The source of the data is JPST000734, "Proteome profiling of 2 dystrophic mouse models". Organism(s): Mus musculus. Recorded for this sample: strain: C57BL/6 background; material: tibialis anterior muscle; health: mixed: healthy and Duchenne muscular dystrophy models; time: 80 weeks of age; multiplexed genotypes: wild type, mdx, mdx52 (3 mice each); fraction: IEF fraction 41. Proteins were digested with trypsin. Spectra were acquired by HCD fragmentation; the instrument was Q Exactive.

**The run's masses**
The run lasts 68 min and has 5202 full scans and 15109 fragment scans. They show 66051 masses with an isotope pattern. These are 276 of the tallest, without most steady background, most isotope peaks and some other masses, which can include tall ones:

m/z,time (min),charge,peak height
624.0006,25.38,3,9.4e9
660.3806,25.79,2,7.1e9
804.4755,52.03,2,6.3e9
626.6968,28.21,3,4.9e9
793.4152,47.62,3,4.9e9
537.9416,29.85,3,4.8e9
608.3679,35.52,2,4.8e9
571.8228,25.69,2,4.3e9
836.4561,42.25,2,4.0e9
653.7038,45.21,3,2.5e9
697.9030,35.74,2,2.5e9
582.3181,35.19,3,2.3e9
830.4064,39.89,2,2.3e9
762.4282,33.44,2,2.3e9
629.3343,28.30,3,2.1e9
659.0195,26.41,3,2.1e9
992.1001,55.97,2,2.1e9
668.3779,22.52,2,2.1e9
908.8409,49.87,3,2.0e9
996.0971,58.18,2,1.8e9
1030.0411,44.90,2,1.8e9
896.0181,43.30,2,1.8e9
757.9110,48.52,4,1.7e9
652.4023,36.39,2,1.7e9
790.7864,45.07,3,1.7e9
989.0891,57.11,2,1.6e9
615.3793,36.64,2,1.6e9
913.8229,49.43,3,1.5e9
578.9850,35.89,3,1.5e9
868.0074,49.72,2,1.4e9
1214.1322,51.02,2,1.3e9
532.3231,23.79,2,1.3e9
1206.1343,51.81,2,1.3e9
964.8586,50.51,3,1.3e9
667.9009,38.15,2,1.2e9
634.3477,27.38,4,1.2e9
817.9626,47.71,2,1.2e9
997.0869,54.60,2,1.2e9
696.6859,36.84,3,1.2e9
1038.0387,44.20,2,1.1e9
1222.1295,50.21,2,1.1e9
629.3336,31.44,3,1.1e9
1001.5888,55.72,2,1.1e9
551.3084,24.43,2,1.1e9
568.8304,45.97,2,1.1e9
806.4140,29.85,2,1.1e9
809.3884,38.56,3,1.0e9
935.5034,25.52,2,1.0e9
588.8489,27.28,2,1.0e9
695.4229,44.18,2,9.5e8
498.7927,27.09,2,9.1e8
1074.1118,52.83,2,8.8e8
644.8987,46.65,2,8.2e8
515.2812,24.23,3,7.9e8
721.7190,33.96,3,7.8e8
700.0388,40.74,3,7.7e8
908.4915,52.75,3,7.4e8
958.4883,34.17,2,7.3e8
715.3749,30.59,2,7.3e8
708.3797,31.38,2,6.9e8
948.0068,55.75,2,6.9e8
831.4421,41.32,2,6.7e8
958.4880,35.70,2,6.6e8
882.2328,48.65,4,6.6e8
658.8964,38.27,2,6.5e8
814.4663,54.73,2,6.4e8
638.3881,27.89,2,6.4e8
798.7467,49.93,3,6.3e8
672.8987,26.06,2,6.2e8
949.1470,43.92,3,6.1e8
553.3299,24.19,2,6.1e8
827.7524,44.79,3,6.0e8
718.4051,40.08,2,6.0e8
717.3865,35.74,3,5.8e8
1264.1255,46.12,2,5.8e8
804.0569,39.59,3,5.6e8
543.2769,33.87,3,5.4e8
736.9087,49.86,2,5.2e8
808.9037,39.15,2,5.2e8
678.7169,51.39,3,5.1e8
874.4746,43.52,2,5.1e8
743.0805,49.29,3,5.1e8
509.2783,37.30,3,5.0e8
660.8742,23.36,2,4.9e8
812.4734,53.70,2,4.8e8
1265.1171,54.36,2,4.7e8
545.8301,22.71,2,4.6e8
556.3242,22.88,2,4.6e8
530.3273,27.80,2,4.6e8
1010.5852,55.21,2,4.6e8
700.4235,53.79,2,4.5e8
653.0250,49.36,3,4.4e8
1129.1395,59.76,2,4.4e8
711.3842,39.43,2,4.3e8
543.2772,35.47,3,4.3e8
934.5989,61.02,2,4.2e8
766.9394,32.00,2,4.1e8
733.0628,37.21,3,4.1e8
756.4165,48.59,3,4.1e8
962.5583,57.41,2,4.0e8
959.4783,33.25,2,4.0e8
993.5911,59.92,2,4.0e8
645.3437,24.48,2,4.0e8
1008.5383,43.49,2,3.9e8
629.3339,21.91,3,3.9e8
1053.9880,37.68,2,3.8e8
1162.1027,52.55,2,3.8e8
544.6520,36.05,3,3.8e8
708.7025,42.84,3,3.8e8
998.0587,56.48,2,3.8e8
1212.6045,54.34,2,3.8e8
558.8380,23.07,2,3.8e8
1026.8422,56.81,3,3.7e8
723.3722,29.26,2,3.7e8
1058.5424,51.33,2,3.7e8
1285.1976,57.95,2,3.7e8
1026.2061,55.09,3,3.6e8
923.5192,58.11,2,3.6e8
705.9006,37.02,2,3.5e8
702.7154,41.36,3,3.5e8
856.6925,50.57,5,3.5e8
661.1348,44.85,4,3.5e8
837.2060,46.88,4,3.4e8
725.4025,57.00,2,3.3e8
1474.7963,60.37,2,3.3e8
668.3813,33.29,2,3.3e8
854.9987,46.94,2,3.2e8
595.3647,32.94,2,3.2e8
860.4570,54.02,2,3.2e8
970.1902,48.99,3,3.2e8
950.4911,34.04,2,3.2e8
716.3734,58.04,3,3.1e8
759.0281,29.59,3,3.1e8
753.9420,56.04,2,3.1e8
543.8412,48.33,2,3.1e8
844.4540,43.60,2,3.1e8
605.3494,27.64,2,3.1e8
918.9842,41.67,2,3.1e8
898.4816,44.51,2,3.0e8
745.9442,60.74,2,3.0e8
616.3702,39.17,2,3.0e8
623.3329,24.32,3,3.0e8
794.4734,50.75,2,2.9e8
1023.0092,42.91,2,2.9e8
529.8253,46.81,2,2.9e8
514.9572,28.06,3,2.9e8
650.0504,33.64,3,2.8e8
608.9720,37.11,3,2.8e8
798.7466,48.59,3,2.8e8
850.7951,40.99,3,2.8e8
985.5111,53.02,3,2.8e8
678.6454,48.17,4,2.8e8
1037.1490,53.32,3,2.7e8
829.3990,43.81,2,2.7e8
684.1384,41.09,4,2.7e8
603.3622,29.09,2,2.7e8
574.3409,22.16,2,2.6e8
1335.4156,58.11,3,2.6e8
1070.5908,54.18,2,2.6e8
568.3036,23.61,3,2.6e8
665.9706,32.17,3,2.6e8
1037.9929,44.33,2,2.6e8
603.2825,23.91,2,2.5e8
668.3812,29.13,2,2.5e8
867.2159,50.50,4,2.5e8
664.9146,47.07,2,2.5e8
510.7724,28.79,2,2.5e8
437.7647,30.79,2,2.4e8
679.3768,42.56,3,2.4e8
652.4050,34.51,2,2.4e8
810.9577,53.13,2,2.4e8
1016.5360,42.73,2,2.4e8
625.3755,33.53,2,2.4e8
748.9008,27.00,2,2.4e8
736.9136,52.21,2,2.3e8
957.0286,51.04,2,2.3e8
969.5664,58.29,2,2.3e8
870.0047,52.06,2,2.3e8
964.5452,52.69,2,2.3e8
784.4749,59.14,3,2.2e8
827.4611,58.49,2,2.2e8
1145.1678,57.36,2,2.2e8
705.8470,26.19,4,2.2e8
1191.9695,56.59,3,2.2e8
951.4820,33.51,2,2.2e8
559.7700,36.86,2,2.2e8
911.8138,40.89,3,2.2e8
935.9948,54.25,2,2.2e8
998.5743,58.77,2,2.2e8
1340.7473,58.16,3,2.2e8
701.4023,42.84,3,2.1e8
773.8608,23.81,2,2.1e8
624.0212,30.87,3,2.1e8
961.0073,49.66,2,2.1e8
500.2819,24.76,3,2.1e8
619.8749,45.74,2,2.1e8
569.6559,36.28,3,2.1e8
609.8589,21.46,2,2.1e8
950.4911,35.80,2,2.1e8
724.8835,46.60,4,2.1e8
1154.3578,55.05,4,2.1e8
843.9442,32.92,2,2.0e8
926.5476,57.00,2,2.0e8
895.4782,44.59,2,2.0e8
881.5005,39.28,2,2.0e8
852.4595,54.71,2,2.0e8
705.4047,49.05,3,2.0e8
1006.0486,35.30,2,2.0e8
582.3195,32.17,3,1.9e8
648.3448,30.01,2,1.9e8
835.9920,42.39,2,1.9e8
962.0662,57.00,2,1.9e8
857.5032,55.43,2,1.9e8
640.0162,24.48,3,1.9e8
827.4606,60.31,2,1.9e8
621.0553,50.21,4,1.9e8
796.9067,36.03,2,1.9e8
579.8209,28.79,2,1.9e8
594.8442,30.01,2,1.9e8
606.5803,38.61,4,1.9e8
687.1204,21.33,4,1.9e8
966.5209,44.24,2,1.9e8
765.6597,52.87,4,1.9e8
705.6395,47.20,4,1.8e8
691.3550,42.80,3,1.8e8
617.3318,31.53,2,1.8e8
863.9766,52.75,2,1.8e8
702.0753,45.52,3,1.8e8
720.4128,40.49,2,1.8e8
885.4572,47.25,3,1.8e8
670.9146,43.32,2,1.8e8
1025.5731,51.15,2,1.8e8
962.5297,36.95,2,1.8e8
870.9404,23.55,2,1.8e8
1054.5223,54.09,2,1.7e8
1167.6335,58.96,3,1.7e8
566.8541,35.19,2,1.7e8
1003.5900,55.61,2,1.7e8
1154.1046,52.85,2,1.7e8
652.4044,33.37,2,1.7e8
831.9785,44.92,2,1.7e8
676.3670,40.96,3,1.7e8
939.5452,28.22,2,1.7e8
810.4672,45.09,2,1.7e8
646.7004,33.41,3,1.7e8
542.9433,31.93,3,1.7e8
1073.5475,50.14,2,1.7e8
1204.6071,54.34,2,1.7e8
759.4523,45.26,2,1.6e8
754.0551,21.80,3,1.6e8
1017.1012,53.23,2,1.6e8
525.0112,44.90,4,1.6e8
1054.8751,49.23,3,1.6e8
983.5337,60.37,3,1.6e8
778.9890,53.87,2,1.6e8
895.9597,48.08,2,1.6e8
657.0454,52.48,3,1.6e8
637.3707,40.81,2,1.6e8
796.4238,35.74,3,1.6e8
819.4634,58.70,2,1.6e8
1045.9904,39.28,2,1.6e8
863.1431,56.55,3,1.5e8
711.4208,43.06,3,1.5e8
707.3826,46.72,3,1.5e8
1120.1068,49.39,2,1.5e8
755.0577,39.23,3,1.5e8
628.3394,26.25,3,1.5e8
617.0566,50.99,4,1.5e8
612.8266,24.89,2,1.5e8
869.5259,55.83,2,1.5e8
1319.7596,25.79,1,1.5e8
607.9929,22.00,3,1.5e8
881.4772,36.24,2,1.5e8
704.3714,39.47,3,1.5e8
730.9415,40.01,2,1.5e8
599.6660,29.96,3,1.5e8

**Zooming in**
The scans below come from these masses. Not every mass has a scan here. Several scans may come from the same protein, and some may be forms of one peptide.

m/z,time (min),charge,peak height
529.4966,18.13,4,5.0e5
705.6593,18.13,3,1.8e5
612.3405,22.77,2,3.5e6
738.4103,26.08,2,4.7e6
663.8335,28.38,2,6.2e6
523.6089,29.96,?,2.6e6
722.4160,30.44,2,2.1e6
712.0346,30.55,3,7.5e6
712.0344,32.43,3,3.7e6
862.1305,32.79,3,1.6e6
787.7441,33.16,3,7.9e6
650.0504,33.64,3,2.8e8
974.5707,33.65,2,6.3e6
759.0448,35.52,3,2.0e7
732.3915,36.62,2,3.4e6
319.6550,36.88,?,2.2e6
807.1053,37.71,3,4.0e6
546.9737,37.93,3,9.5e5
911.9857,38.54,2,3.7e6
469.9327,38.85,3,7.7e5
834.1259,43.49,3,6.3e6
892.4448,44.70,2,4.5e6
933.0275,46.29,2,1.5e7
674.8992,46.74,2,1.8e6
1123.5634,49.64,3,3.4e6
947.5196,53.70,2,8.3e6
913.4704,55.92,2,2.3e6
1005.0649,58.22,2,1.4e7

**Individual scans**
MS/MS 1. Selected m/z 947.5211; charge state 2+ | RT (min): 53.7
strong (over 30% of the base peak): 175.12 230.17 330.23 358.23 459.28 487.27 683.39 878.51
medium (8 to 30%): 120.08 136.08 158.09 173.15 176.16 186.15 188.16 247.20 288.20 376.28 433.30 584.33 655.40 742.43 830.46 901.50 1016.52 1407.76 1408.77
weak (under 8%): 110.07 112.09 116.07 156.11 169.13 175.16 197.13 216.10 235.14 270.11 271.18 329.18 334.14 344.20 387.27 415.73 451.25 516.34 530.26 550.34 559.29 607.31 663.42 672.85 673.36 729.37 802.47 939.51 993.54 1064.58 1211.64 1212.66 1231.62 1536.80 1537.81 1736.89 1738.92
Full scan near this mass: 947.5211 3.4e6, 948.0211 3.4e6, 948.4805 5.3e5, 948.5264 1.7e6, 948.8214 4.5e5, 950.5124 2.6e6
Candidates:
  (tmt)-QEPVFADTNLYVLR (confidence 99%)
Protein: Histone-lysine N-methyltransferase Smyd1 (Smyd1, P97443)
Peaks accounted for: immonium R-NH3 (112.09), immonium F (120.08), immonium Y (136.08), y1-NH3 (158.09), internal PV-CO (169.13), y1 (175.12), internal PV (197.13), internal TN (216.10), whole tag (230.17), y2-NH3 (271.18), y2 (288.20), internal TNL (329.18), a1 (330.23), internal FAD (334.14), internal PVF (344.20), b1 (358.23), y3 (387.27), a2 (459.28), b2 (487.27), internal PVFAD (530.26), y4 (550.34), b3 (584.33), a4 (655.40), y5 (663.42), b4 (683.39), a5 (802.47), b5 (830.46), y7 (878.51), b6 (901.50), y8 (993.54), b7 (1016.52), y9 (1064.58), y10 (1211.64), b9 (1231.62), y12 (1407.76), y12 isotope (1408.77), y13 (1536.80), y13 isotope (1537.81)

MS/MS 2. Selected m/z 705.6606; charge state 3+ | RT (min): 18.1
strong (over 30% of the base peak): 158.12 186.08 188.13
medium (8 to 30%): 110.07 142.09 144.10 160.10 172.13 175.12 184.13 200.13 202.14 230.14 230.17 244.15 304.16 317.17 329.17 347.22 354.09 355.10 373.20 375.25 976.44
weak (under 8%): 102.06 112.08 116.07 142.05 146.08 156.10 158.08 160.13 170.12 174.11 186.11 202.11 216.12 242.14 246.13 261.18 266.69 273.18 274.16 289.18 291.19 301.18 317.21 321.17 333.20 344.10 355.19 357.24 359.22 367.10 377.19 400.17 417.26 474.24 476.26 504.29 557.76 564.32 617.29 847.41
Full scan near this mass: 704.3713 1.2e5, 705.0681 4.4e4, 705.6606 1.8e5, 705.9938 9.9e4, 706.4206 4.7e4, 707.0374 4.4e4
Candidates:
  (tmt)-EDSTANEHFHTPTDER (confidence 90%)
Protein: Isoform 3 of Titin (Ttn, A2ASS6-3) (or a close relative)
Peaks accounted for: immonium E (102.06), immonium H (110.07), y1 (175.12), whole tag (230.17), y2 (304.16), b1 (359.22), b2 (474.24), y5 (617.29), b6 (847.41), b7 (976.44)

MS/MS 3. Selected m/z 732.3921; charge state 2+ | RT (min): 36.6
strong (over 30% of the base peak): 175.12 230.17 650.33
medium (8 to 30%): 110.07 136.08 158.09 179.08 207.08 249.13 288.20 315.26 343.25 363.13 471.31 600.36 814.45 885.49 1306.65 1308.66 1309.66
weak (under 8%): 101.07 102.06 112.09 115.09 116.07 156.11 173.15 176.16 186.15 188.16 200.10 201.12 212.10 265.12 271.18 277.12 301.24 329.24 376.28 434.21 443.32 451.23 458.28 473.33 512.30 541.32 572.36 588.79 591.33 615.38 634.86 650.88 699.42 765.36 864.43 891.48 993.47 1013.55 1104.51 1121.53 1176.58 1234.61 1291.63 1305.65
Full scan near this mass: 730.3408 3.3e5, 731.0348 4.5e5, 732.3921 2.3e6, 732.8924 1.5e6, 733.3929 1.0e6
Candidates:
  (tmt)-IQEVDAQM(diox)LR (confidence 90%)
Protein: Cytochrome b-c1 complex subunit 1, mitochondrial (Uqcrc1, Q9CZ13)
Peaks accounted for: immonium Q (101.07), immonium E (102.06), immonium R-NH3 (112.09), y1-NH3 (158.09), y1 (175.12), internal AQ (200.10), whole tag (230.17), internal M(diox)L-CO (249.13), y2-NH3 (271.18), internal M(diox)L (277.12), y2 (288.20), a1 (315.26), b1 (343.25), internal AQM(diox) (363.13), y3-NH3 (434.21), a2 (443.32), y3 (451.23), b2 (471.31), a3 (572.36), b3 (600.36), y5 (650.33), b4 (699.42), y6 (765.36), b5 (814.45), y7 (864.43), b6 (885.49), y8 (993.47), b7 (1013.55), y9 (1121.53), b8 (1176.58)

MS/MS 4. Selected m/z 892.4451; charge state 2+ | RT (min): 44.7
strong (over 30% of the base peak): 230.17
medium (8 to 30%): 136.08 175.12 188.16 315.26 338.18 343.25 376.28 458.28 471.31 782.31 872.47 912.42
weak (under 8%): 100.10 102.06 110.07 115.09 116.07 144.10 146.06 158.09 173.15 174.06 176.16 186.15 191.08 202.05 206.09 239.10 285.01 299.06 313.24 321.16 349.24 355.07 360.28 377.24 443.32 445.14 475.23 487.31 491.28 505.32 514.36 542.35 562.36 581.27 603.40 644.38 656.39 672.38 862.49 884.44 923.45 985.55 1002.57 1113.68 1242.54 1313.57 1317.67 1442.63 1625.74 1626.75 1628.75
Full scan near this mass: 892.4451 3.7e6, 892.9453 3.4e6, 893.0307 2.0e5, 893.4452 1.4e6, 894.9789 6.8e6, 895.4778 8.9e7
Candidates:
  (tmt)-LQANTDLW(diox)NEYR (confidence 90%)
Protein: EPM2A-interacting protein 1 (Epm2aip1, Q8VEH5)
Peaks accounted for: immonium E (102.06), immonium Y (136.08), y1-NH3 (158.09), y1 (175.12), whole tag (230.17), a1 (315.26), y2-NH3 (321.16), y2 (338.18), b1 (343.25), a2 (443.32), b2 (471.31), a3 (514.36), b3 (542.35), y4 (581.27), b4 (656.39), y5-NH3 (782.31), b6 (872.47), y6 (912.42), b7 (985.55), y9 (1242.54), y10 (1313.57), b9 (1317.67)

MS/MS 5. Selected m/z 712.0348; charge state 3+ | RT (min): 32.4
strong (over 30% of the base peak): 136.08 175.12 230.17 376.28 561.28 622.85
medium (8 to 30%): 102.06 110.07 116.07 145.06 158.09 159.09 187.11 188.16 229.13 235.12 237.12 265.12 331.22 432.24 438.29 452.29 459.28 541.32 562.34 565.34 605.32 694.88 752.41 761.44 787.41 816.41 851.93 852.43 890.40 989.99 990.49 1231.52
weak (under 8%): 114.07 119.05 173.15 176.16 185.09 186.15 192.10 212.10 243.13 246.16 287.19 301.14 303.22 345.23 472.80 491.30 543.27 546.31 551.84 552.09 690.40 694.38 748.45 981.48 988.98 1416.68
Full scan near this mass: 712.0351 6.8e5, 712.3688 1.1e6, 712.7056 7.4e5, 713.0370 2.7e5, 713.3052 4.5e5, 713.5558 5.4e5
Candidates:
  (tmt)-TQSK(tmt)PEDE(me)ADEWAR (confidence 85%)
  other (confidence 15%)
Protein: LIM domain-binding protein 3 (Ldb3, Q9JKS4)
Peaks accounted for: immonium E (102.06), y1-NH3 (158.09), immonium W (159.09), y1 (175.12), y2-NH3 (229.13), whole tag (230.17), y2 (246.16), a1 (303.22), b1 (331.22), y3 (432.24), b4^2 (452.29), b2 (459.28), y4-H2O (543.27), b3 (546.31), y4 (561.28), b6^2 (565.34), b7^2 (622.85), b8^2 (694.38), b8^2 isotope (694.88), b10^2 (787.41), b11^2 (851.93), b11^2 isotope (852.43), y7 (890.40), y10 (1231.52)

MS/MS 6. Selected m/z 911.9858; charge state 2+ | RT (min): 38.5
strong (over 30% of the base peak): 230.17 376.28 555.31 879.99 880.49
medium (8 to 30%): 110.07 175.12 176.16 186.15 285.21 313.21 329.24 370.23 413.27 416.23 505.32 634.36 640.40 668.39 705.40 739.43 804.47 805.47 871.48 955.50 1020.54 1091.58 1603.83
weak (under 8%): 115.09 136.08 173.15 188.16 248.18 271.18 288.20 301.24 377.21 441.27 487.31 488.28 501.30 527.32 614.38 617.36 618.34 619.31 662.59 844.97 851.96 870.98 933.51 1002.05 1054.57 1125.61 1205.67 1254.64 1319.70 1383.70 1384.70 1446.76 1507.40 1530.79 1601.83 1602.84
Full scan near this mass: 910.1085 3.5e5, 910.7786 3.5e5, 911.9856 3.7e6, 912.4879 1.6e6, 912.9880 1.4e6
Candidates:
  (tmt)-M(ox)GANIASEVAEEK(tmt) (confidence 99%)
Protein: Glycerol-3-phosphate dehydrogenase [NAD(+)], cytoplasmic (Gpd1, P13707)
Peaks accounted for: whole tag (230.17), b2-CH4SO (370.23), y1 (376.28), b1 (377.21), b3-CH4SO (441.27), y2-H2O (487.31), y2 (505.32), b4-CH4SO (555.31), b4 (619.31), y3 (634.36), b5-CH4SO (668.39), y4 (705.40), b6-CH4SO (739.43), y5 (804.47), precursor-CH4SO^2 (879.99), precursor-CH4SO^2 isotope (880.49), y6 (933.51), b8-CH4SO (955.50), y7 (1020.54), b9-CH4SO (1054.57), y8 (1091.58), b10-CH4SO (1125.61), b12-CH4SO (1383.70), b12-CH4SO isotope (1384.70), y12 (1446.76)

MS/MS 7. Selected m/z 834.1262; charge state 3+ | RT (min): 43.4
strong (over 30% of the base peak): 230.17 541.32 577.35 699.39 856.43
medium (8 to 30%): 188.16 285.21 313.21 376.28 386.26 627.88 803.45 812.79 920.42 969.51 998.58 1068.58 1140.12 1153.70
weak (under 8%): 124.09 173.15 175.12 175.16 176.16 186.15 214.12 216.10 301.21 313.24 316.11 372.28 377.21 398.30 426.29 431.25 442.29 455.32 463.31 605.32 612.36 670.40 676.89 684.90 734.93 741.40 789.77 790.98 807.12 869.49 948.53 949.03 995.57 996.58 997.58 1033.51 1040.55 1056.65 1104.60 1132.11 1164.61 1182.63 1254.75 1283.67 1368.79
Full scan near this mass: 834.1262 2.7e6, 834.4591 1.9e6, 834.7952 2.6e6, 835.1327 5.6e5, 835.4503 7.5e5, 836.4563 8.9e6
Candidates:
  (tmt)-M(ox)LDAEDIVNTPK(tmt)PD(-h2o)EK(tmt) (confidence 80%)
  (tmt)-M(ox)LDAEDIVNTPK(tmt)PDE(-h2o)K(tmt) (confidence 10%)
Protein: Alpha-actinin-3 (Actn3, O88990)
Peaks accounted for under the best match: whole tag (230.17), internal DAE (316.11), y1 (376.28), b1 (377.21), b2-CH4SO (426.29), b3-CH4SO (541.32), y6^2 (577.35), b3 (605.32), b4-CH4SO (612.36), y7^2 (627.88), y8^2 (684.90), y4 (699.39), b5-CH4SO (741.40), y10^2 (790.98), precursor-CH4SO^3 (812.79), b6-CH4SO (856.43), b6 (920.42), y13^2 (948.53), y13^2 isotope (949.03), b7-CH4SO (969.51), b7 (1033.51), y5 (1056.65), b8-CH4SO (1068.58), y6 (1153.70), b9-CH4SO (1182.63), y7 (1254.75), b10-CH4SO (1283.67), y8 (1368.79)

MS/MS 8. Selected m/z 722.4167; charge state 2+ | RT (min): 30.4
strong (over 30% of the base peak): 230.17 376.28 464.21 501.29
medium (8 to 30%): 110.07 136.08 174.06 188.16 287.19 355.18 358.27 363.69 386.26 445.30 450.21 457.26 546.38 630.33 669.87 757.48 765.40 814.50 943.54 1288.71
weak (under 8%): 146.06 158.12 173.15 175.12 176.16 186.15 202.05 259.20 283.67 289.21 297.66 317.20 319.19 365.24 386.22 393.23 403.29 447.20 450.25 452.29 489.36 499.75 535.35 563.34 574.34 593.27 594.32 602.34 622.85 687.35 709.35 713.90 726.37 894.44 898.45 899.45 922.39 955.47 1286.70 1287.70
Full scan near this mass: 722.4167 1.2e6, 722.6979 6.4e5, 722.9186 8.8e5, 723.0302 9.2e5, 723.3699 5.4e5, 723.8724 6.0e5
Candidates:
  (tmt)-GVDEGPNGLK(tmt) (confidence 99%)
Protein: Glycerol-3-phosphate dehydrogenase [NAD(+)], cytoplasmic (Gpd1, P13707)
Peaks accounted for: whole tag (230.17), a1 (259.20), b1 (287.19), a2 (358.27), y1 (376.28), b2 (386.26), y2 (489.36), b3 (501.29), y3 (546.38), a4 (602.34), b4 (630.33), b5 (687.35), precursor-NH3^2 (713.90), y5 (757.48), y6 (814.50), b7 (898.45), b7 isotope (899.45), y7 (943.54), b8 (955.47)

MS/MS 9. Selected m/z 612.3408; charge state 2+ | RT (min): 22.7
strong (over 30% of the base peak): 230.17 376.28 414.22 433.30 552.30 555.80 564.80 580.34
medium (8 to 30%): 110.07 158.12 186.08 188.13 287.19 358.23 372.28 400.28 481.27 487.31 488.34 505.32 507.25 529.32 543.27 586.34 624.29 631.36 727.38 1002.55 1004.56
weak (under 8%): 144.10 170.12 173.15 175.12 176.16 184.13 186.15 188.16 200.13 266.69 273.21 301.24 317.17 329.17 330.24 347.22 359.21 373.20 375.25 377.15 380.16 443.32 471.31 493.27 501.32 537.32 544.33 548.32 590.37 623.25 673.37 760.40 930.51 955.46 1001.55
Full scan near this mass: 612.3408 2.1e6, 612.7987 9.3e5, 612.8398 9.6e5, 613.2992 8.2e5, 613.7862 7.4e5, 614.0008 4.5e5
Candidates:
  (tmt)-GIEM(ox)DGK(tmt) (confidence 98%)
Protein: Sodium/calcium exchanger 3 (Slc8a3, S4R2P9)
Peaks accounted for: whole tag (230.17), b1 (287.19), a2 (372.28), y1 (376.28), b2 (400.28), y2 (433.30), a3 (501.32), b3 (529.32), y3 (548.32), precursor-CH4SO^2 (580.34), y4-CH4SO (631.36), b5-CH4SO (727.38), y5-CH4SO (760.40)

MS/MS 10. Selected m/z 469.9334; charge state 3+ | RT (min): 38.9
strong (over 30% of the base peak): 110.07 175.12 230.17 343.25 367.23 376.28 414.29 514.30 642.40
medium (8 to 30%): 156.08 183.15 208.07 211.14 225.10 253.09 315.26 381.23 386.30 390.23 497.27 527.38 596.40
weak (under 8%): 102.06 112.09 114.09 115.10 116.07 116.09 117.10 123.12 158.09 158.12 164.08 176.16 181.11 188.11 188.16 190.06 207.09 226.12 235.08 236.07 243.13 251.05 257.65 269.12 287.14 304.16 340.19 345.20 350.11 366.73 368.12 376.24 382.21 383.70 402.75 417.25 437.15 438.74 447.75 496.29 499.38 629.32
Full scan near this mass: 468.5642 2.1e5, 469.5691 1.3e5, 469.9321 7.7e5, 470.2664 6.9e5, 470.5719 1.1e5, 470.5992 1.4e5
Candidates:
  (tmt)-LAIN(deam)HDPLER (confidence 99%)
Protein: Myopalladin (Mypn, Q5DTJ9)
Peaks accounted for: immonium E (102.06), immonium H (110.07), immonium R-NH3 (112.09), y1-NH3 (158.09), y1 (175.12), internal PL-CO (183.15), internal PL (211.14), internal N(deam)H-CO (225.10), whole tag (230.17), internal LE (243.13), internal N(deam)H (253.09), y4^2 (257.65), y2-NH3 (287.14), y2 (304.16), a1 (315.26), internal PLE (340.19), b1 (343.25), internal N(deam)HD (368.12), b5-H2O^2 (381.23), y6^2 (383.70), a2 (386.30), b5^2 (390.23), b2 (414.29), y3 (417.25), b6-H2O^2 (438.74), b6^2 (447.75), y4-H2O (496.29), y4-NH3 (497.27), a3 (499.38), y4 (514.30), b3 (527.38), y5 (629.32), b4 (642.40)

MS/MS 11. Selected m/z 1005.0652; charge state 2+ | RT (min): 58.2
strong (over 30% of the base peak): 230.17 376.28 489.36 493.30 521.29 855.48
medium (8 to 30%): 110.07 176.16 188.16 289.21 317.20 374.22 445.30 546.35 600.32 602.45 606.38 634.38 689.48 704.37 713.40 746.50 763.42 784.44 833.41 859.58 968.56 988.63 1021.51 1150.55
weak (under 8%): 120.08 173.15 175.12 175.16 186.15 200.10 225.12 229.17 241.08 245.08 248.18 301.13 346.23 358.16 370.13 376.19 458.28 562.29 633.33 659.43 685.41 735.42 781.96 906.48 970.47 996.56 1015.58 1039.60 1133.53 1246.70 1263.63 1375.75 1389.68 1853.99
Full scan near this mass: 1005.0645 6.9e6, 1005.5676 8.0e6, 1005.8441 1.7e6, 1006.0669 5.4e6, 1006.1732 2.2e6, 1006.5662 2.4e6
Candidates:
  (tmt)-SGFIEE(me)DELGSILK(tmt) (confidence 90%)
Protein: Parvalbumin alpha (Pvalb, P32848)
Peaks accounted for: immonium F (120.08), whole tag (230.17), internal DE (245.08), a1 (289.21), b1 (317.20), a2 (346.23), internal DEL (358.16), b2 (374.22), y1 (376.28), y2 (489.36), a3 (493.30), b3 (521.29), y3 (602.45), a4 (606.38), b4 (634.38), y4 (689.48), a5 (735.42), y5 (746.50), b5 (763.42), y6 (859.58), b6 (906.48), y7 (988.63), precursor-NH3^2 (996.56), b7 (1021.51), b8 (1150.55), y9 (1246.70), b9 (1263.63), y10 (1375.75), b11-H2O (1389.68)

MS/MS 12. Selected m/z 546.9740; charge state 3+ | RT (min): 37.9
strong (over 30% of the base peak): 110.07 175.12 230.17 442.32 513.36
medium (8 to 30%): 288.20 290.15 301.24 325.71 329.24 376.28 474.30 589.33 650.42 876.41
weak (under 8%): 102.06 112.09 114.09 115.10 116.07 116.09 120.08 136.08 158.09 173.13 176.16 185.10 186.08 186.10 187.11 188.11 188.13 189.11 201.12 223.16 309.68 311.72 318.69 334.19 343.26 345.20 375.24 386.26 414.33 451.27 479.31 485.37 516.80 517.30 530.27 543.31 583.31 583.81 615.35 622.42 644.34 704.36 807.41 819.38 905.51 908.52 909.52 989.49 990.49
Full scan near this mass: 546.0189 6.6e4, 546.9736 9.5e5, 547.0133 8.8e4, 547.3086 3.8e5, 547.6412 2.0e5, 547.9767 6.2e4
Candidates:
  (tmt)-VLAHIGDDDVTVR (confidence 99%)
Protein: Disintegrin and metalloproteinase domain-containing protein 17 (Adam17, Q9Z0F8)
Peaks accounted for: immonium H (110.07), immonium R-NH3 (112.09), y1-NH3 (158.09), internal VT-CO (173.13), y1 (175.12), internal VT (201.12), whole tag (230.17), a1 (301.24), b4^2 (325.71), b1 (329.24), y3 (375.24), a2 (414.33), b2 (442.32), y4 (474.30), a3 (485.37), b3 (513.36), b9^2 (583.31), b9^2 isotope (583.81), y5 (589.33), a4 (622.42), b4 (650.42), y6 (704.36), y7 (819.38), y8 (876.41), y9 (989.49), y9 isotope (990.49)

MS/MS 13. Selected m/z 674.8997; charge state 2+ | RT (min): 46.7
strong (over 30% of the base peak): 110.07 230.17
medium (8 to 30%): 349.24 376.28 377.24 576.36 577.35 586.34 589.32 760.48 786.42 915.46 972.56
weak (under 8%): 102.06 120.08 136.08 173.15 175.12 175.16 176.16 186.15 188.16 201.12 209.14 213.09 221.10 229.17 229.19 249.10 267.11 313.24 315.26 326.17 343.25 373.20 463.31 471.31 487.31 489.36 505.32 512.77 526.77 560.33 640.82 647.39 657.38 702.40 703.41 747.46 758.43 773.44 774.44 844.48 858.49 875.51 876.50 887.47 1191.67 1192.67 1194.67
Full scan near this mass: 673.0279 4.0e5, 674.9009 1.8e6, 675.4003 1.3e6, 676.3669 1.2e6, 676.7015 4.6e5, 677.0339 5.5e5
Candidates:
  (tmt)-FPDLAAEK(tmt) (confidence 99%)
Protein: Coiled-coil domain-containing protein 25 (Ccdc25, Q78PG9)
Peaks accounted for: immonium E (102.06), immonium F (120.08), whole tag (230.17), internal PDL (326.17), a1 (349.24), y1 (376.28), b1 (377.24), y2-H2O (487.31), y2 (505.32), y3 (576.36), b3 (589.32), y4 (647.39), b4 (702.40), y5 (760.48), b5 (773.44), b6 (844.48), y6-NH3 (858.49), y6 (875.51), y7 (972.56)

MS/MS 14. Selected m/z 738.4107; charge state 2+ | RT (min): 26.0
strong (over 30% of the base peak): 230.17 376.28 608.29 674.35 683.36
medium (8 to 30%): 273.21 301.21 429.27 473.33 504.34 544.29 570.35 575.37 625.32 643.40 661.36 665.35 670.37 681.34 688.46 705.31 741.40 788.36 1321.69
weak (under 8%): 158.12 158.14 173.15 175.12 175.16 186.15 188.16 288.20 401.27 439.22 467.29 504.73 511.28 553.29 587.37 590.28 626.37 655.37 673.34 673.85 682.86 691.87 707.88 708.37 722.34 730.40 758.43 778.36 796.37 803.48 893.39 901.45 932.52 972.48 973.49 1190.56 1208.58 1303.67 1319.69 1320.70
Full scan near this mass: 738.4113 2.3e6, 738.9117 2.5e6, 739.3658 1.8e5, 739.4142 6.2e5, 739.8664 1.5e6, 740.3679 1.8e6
Candidates:
  (tmt)-AQDEDIAQK(tmt) (confidence 75%)
  other (confidence 25%)
Peaks accounted for: whole tag (230.17), a1 (273.21), b1 (301.21), y1 (376.28), a2 (401.27), b2 (429.27), y2 (504.34), b3 (544.29), y3 (575.37), b4 (673.34), y4 (688.46), b5 (788.36), y5 (803.48), b6 (901.45), y6 (932.52), b7 (972.48)

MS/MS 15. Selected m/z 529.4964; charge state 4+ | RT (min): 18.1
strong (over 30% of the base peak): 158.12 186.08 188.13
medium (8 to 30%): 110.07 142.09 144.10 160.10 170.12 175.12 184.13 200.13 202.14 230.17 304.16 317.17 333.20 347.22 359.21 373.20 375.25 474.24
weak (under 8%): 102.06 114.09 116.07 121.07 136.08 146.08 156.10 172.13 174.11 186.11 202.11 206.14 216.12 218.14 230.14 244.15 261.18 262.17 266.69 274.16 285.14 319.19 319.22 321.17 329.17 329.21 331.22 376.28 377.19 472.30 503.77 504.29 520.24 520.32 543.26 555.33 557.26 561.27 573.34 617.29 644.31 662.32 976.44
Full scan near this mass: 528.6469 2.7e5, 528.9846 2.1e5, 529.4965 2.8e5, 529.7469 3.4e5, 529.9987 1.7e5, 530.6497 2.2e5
The same neutral mass as scan 2, in a different charge state and at about the same time. Recurring here: scan 2's b1, b2, b7, y1, y2 and y5.
Candidates:
  (tmt)-EDSTANEHFHTPTDER (confidence 99%)
Protein: Isoform 3 of Titin (Ttn, A2ASS6-3) (or a close relative)
Peaks accounted for: immonium E (102.06), immonium H (110.07), y1 (175.12), whole tag (230.17), y2 (304.16), a1 (331.22), b1 (359.21), b2 (474.24), y4 (520.24), b3-H2O (543.26), b8^2 (557.26), b3 (561.27), y5 (617.29), b4-H2O (644.31), b4 (662.32), b7 (976.44)

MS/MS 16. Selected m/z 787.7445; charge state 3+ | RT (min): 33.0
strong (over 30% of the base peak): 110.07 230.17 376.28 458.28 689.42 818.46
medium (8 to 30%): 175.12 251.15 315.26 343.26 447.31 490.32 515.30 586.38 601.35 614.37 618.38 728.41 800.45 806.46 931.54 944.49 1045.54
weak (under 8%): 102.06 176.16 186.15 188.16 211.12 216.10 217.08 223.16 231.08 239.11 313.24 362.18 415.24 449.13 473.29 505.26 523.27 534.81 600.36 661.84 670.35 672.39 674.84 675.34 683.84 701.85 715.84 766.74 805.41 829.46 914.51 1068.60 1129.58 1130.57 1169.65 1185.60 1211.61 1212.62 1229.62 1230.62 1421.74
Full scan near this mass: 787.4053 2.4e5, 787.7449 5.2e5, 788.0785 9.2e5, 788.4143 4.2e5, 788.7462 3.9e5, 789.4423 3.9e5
Candidates:
  (tmt)-IDGVNTDTM(ox)THLEAQNK(tmt) (confidence 99%)
Protein: LIM domain-binding protein 3 (Ldb3, Q9JKS4)
Peaks accounted for: immonium E (102.06), immonium H (110.07), internal TH-CO (211.12), internal NT (216.10), internal TD (217.08), internal HL-CO (223.16), whole tag (230.17), internal TH (239.11), internal HL (251.15), a1 (315.26), b1 (343.26), y1 (376.28), b2 (458.28), y2-NH3 (473.29), y2 (490.32), b3 (515.30), y7^2 (534.81), a4 (586.38), y3-H2O (600.36), y3-NH3 (601.35), b4 (614.37), y3 (618.38), y4-NH3 (672.39), y4 (689.42), b11^2 (715.84), b5 (728.41), y5-H2O (800.45), y5 (818.46), b6 (829.46), y6-NH3 (914.51), y6 (931.54), b7 (944.49), b8 (1045.54), y7 (1068.60), y8 (1169.65), b10-CH4SO (1229.62)

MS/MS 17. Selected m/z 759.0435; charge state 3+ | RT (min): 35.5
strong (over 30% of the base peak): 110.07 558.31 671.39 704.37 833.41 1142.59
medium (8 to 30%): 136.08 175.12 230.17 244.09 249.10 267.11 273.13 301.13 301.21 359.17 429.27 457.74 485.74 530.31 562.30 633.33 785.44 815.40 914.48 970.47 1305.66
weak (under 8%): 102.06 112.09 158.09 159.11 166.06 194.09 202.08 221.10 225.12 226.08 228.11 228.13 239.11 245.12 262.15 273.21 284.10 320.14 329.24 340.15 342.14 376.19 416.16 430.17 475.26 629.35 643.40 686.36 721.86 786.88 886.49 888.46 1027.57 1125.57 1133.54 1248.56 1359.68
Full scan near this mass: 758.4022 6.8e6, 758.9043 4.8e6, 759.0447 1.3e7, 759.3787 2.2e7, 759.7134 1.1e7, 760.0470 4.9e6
Candidates:
  (tmt)-AQELNELDYHEAASVNSR (confidence 99%)
Protein: Alpha-actinin-3 (Actn3, O88990)
Peaks accounted for: immonium E (102.06), immonium H (110.07), immonium R-NH3 (112.09), immonium Y (136.08), y1-NH3 (158.09), y1 (175.12), internal NS (202.08), internal NE-H2O (226.08), internal LN (228.13), whole tag (230.17), internal HE-CO (239.11), internal NE (244.09), y2-NH3 (245.12), internal HE-H2O (249.10), y2 (262.15), internal HE (267.11), y5-NH3^2 (273.13), a1 (273.21), internal YH (301.13), b1 (301.21), y3-NH3 (359.17), y3 (376.19), internal DYH (416.16), b2 (429.27), internal YHE (430.17), y4 (475.26), y9^2 (485.74), a3 (530.31), b3 (558.31), y5 (562.30), y6 (633.33), a4 (643.40), b4 (671.39), y7-H2O (686.36), y7 (704.37), b10^2 (721.86), b5 (785.44), y8-H2O (815.40), y8 (833.41), a6 (886.49), b6 (914.48), y9 (970.47), b7 (1027.57), b8-NH3 (1125.57), y10 (1133.54), b8 (1142.59), y11 (1248.56), b9 (1305.66)

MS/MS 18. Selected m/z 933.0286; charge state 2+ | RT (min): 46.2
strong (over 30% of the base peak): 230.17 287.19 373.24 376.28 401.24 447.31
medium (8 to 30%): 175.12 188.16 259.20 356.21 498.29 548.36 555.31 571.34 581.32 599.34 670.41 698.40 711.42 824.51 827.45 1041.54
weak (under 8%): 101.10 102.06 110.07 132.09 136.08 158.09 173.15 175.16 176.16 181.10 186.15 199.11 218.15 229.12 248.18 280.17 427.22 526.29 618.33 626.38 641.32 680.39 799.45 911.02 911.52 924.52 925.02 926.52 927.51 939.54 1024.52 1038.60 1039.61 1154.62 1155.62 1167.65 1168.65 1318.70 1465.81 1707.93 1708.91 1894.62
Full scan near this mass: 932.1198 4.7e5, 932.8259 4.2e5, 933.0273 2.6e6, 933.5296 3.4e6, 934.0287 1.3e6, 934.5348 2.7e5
Candidates:
  (tmt)-GNPTVEVDLYTAK(tmt) (confidence 99%)
Protein: Alpha-enolase (Eno1, P17182) (or a close relative)
Peaks accounted for: immonium E (102.06), immonium Y (136.08), internal PT-H2O (181.10), internal PT (199.11), internal VE (229.12), whole tag (230.17), a1 (259.20), b1 (287.19), a2 (373.24), y1 (376.28), b2 (401.24), internal PTVE (427.22), y2 (447.31), b3 (498.29), internal PTVEV (526.29), y3 (548.36), a4 (571.34), b4-H2O (581.32), b4 (599.34), internal PTVEVD (641.32), a5 (670.41), b5-H2O (680.39), b5 (698.40), y4 (711.42), a6 (799.45), y5 (824.51), b6 (827.45), precursor-NH3^2 (924.52), precursor-NH3^2 isotope (925.02), b7 (926.52), b7 isotope (927.51), y6 (939.54), b8-NH3 (1024.52), y7 (1038.60), b8 (1041.54), b9 (1154.62), b9 isotope (1155.62), y8 (1167.65), y8 isotope (1168.65)

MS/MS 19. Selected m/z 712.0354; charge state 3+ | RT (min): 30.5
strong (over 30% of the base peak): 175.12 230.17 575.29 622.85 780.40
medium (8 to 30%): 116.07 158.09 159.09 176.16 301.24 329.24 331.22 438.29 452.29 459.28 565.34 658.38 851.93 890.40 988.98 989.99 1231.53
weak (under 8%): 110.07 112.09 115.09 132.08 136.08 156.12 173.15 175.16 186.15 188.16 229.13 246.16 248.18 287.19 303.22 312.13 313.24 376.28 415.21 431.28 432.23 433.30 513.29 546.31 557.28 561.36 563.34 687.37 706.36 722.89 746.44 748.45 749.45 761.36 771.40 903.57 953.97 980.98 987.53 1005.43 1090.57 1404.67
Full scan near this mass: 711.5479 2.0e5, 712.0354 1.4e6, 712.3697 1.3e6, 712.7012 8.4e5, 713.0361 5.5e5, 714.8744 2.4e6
Same precursor as scan 5, but 2 min earlier. A modification may sit on another residue here, which would move the fragments between the two sites. Recurring here: that scan's b6^2, b7^2, b11^2, y1, y2, y3, y7 and y10.
Candidates:
  (tmt)-TQSK(tmt)PEDEADE(me)WAR (confidence 90%)
Protein: LIM domain-binding protein 3 (Ldb3, Q9JKS4)
Peaks accounted for: immonium R-NH3 (112.09), y1-NH3 (158.09), immonium W (159.09), y1 (175.12), y2-NH3 (229.13), whole tag (230.17), y2 (246.16), a1 (303.22), b1 (331.22), y3-NH3 (415.21), a2 (431.28), y3 (432.23), b4^2 (452.29), b2 (459.28), b3 (546.31), y4-H2O (557.28), b6^2 (565.34), y4 (575.29), b7^2 (622.85), b8^2 (687.37), precursor-NH3^3 (706.36), b9^2 (722.89), y6 (761.36), b10-H2O^2 (771.40), b10^2 (780.40), b11^2 (851.93), y7 (890.40), b4 (903.57), y8 (1005.43), y10 (1231.53)

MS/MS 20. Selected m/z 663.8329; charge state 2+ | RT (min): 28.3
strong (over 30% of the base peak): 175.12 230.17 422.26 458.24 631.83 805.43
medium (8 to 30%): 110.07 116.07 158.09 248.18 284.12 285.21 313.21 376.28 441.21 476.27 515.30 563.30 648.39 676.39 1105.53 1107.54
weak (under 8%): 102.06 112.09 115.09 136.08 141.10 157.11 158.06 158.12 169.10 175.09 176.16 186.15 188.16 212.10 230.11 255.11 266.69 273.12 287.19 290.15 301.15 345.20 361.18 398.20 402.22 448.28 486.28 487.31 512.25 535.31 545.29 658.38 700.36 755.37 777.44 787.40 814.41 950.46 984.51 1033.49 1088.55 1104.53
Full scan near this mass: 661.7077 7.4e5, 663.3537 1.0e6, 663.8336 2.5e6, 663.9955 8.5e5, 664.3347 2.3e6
Candidates:
  (tmt)-M(ox)YSIEPADR (confidence 99%)
Protein: Ubiquitin-like modifier-activating enzyme 6 (Uba6, Q8C7R4)
Peaks accounted for: immonium E (102.06), immonium R-NH3 (112.09), immonium Y (136.08), y1-H2O (157.11), y1-NH3 (158.09), y1 (175.12), whole tag (230.17), y2-NH3 (273.12), internal PAD (284.12), y2 (290.15), y3 (361.18), y4-NH3 (441.21), y4 (458.24), b2-CH4SO (476.27), b3-CH4SO (563.30), precursor-CH4SO^2 (631.83), b4-CH4SO (676.39), y6 (700.36), y7 (787.40), b5-CH4SO (805.43), y8 (950.46), b8-CH4SO (1088.55)

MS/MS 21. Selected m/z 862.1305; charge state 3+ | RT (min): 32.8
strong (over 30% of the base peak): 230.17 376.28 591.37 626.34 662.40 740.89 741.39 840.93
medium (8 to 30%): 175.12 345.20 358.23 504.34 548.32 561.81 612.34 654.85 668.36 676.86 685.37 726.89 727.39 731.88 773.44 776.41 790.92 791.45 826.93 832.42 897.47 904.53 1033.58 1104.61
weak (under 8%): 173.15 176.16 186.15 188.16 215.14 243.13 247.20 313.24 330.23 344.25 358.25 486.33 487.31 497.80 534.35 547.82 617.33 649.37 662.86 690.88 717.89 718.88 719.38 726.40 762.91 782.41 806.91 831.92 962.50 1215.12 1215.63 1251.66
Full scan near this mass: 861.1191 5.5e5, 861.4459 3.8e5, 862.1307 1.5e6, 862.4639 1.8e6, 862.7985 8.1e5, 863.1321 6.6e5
Candidates:
  (tmt)-QAAGARGPSPETGAAAM(ox)AE(me)SIIIR (confidence 35%)
  other (confidence 65%)
Protein: Nuclear protein localization protein 4 homolog (Nploc4, A0A991EQV5), if the peptide is right
Peaks accounted for: y1 (175.12), whole tag (230.17), a1 (330.23), b1 (358.23), b10^2 (561.81), b11-H2O^2 (617.33), b11^2 (626.34), b12^2 (676.86), y22^3 (719.38), y14^2 (731.88), b14^2 (740.89), b14^2 isotope (741.39), b15^2 (776.41), y9 (1033.58), y10 (1104.61), y12-NH3 (1215.63), b11 (1251.66)

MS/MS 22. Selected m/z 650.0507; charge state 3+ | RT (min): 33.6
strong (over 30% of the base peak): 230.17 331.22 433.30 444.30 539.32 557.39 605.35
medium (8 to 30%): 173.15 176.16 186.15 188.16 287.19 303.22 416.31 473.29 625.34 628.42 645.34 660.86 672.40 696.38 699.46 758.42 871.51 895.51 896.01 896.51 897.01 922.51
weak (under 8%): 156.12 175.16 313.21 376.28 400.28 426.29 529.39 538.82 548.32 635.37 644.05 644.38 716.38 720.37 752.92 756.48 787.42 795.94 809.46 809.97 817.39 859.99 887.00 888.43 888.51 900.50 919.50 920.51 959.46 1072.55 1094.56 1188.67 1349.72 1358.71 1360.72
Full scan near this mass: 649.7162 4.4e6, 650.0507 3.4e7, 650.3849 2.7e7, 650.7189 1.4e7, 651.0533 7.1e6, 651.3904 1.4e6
Candidates:
  (tmt)-TLLAAGDK(tmt)DGDGK(tmt) (confidence 99%)
Protein: Parvalbumin alpha (Pvalb, P32848)
Peaks accounted for: whole tag (230.17), a1 (303.22), b1 (331.22), y1 (376.28), a2 (416.31), b2-H2O (426.29), y2 (433.30), b2 (444.30), internal DK(tmt) (473.29), a3 (529.39), y6^2 (539.32), y3 (548.32), b3 (557.39), y4 (605.35), y8^2 (625.34), b4 (628.42), precursor-H2O^3 (644.05), precursor-NH3^3 (644.38), internal GDK(tmt)D (645.34), y9^2 (660.86), b9^2 (672.40), y10^2 (696.38), b5 (699.46), y5 (720.37), y11^2 (752.92), b6 (756.48), b11^2 (758.42), y12^2 (809.46), y12^2 isotope (809.97), b7 (871.51)

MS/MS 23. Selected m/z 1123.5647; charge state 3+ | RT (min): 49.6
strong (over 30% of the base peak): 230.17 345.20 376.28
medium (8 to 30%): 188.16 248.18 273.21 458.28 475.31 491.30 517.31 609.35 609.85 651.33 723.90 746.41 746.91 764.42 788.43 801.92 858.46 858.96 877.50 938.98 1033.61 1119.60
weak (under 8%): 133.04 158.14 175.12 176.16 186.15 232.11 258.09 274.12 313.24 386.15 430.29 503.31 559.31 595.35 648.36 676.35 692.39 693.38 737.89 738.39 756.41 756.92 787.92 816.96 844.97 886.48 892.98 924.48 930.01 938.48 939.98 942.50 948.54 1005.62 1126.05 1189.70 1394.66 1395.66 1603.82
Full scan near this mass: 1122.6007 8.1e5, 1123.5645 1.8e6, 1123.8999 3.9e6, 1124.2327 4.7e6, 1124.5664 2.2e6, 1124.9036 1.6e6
Candidates:
  (tmt)-DIW(diox)K(tmt)PSPC(cam)QIC(cam)VC(cam)DNGAILC(cam)DK(tmt) (confidence 90%)
Protein: Collagen alpha-2(V) chain (Col5a2, Q3U962)
Peaks accounted for: immonium C(cam) (133.04), whole tag (230.17), internal PC(cam) (258.09), internal IC(cam) (274.12), b1 (345.20), y1 (376.28), internal PC(cam)Q (386.15), a2 (430.29), b2 (458.28), y2 (491.30), b4^2 (517.31), b6^2 (609.35), b6^2 isotope (609.85), a3 (648.36), y3 (651.33), b3 (676.35), b8^2 (737.89), y4-H2O (746.41), y4 (764.42), b9^2 (801.92), b10^2 (858.46), b10^2 isotope (858.96), y5 (877.50), b11^2 (938.48), y6 (948.54), b4 (1033.61), y8 (1119.60), y10 (1394.66)

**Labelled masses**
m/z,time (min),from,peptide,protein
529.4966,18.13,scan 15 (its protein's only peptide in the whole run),(tmt)-EDSTANEHFHTPTDER,Ttn (or a close relative) (rests on one peptide)
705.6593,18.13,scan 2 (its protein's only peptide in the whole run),(tmt)-EDSTANEHFHTPTDER,Ttn (or a close relative) (rests on one peptide)
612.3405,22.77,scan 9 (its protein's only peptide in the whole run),(tmt)-GIEM(ox)DGK(tmt),Slc8a3 (rests on one peptide)
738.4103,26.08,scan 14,(tmt)-AQDEDIAQK(tmt) (uncertain),-
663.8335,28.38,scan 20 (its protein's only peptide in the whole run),(tmt)-M(ox)YSIEPADR,Uba6 (rests on one peptide)
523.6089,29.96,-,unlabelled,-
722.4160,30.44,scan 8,(tmt)-GVDEGPNGLK(tmt),Gpd1
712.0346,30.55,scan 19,(tmt)-TQSK(tmt)PEDEADE(me)WAR,Ldb3
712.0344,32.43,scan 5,(tmt)-TQSK(tmt)PEDE(me)ADEWAR,Ldb3
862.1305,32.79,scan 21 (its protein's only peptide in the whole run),(tmt)-QAAGARGPSPETGAAAM(ox)AE(me)SIIIR (only a guess),"Nploc4, if the peptide is right (rests on one peptide)"
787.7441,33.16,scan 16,(tmt)-IDGVNTDTM(ox)THLEAQNK(tmt),Ldb3
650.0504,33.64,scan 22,(tmt)-TLLAAGDK(tmt)DGDGK(tmt),Pvalb
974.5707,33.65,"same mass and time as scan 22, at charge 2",(tmt)-TLLAAGDK(tmt)DGDGK(tmt),Pvalb
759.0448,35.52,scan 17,(tmt)-AQELNELDYHEAASVNSR,Actn3
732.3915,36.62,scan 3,(tmt)-IQEVDAQM(diox)LR,Uqcrc1
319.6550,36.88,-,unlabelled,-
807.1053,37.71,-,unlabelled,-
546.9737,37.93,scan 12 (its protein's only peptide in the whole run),(tmt)-VLAHIGDDDVTVR,Adam17 (rests on one peptide)
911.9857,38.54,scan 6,(tmt)-M(ox)GANIASEVAEEK(tmt),Gpd1
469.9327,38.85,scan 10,(tmt)-LAIN(deam)HDPLER,Mypn
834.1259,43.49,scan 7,(tmt)-M(ox)LDAEDIVNTPK(tmt)PD(-h2o)EK(tmt) (site uncertain),Actn3
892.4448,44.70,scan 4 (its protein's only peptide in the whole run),(tmt)-LQANTDLW(diox)NEYR,Epm2aip1 (rests on one peptide)
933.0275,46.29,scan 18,(tmt)-GNPTVEVDLYTAK(tmt),Eno1 (or a close relative)
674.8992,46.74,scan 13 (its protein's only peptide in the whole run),(tmt)-FPDLAAEK(tmt),Ccdc25 (rests on one peptide)
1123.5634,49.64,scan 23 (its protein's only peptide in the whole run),(tmt)-DIW(diox)K(tmt)PSPC(cam)QIC(cam)VC(cam)DNGAILC(cam)DK(tmt),Col5a2 (rests on one peptide)
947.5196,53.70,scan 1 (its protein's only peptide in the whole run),(tmt)-QEPVFADTNLYVLR,Smyd1 (rests on one peptide)
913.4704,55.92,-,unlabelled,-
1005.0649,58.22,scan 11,(tmt)-SGFIEE(me)DELGSILK(tmt),Pvalb

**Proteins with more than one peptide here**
- Scans 5, 16 and 19: 2 peptides of LIM domain-binding protein 3 (Ldb3, Q9JKS4). These scans cover residues 52-68 and 249-262 of its 723 residues.
- Scans 6 and 8: 2 peptides of Glycerol-3-phosphate dehydrogenase [NAD(+)], cytoplasmic (Gpd1, P13707). These scans cover residues 121-130 and 148-160 of its 349 residues.
- Scans 7 and 17: 2 peptides of Alpha-actinin-3 (Actn3, O88990). These scans cover residues 234-249 and 471-488 of its 900 residues.
- Scans 11 and 22: 2 peptides of Parvalbumin alpha (Pvalb, P32848). These scans cover residues 56-69 and 85-97 of its 110 residues.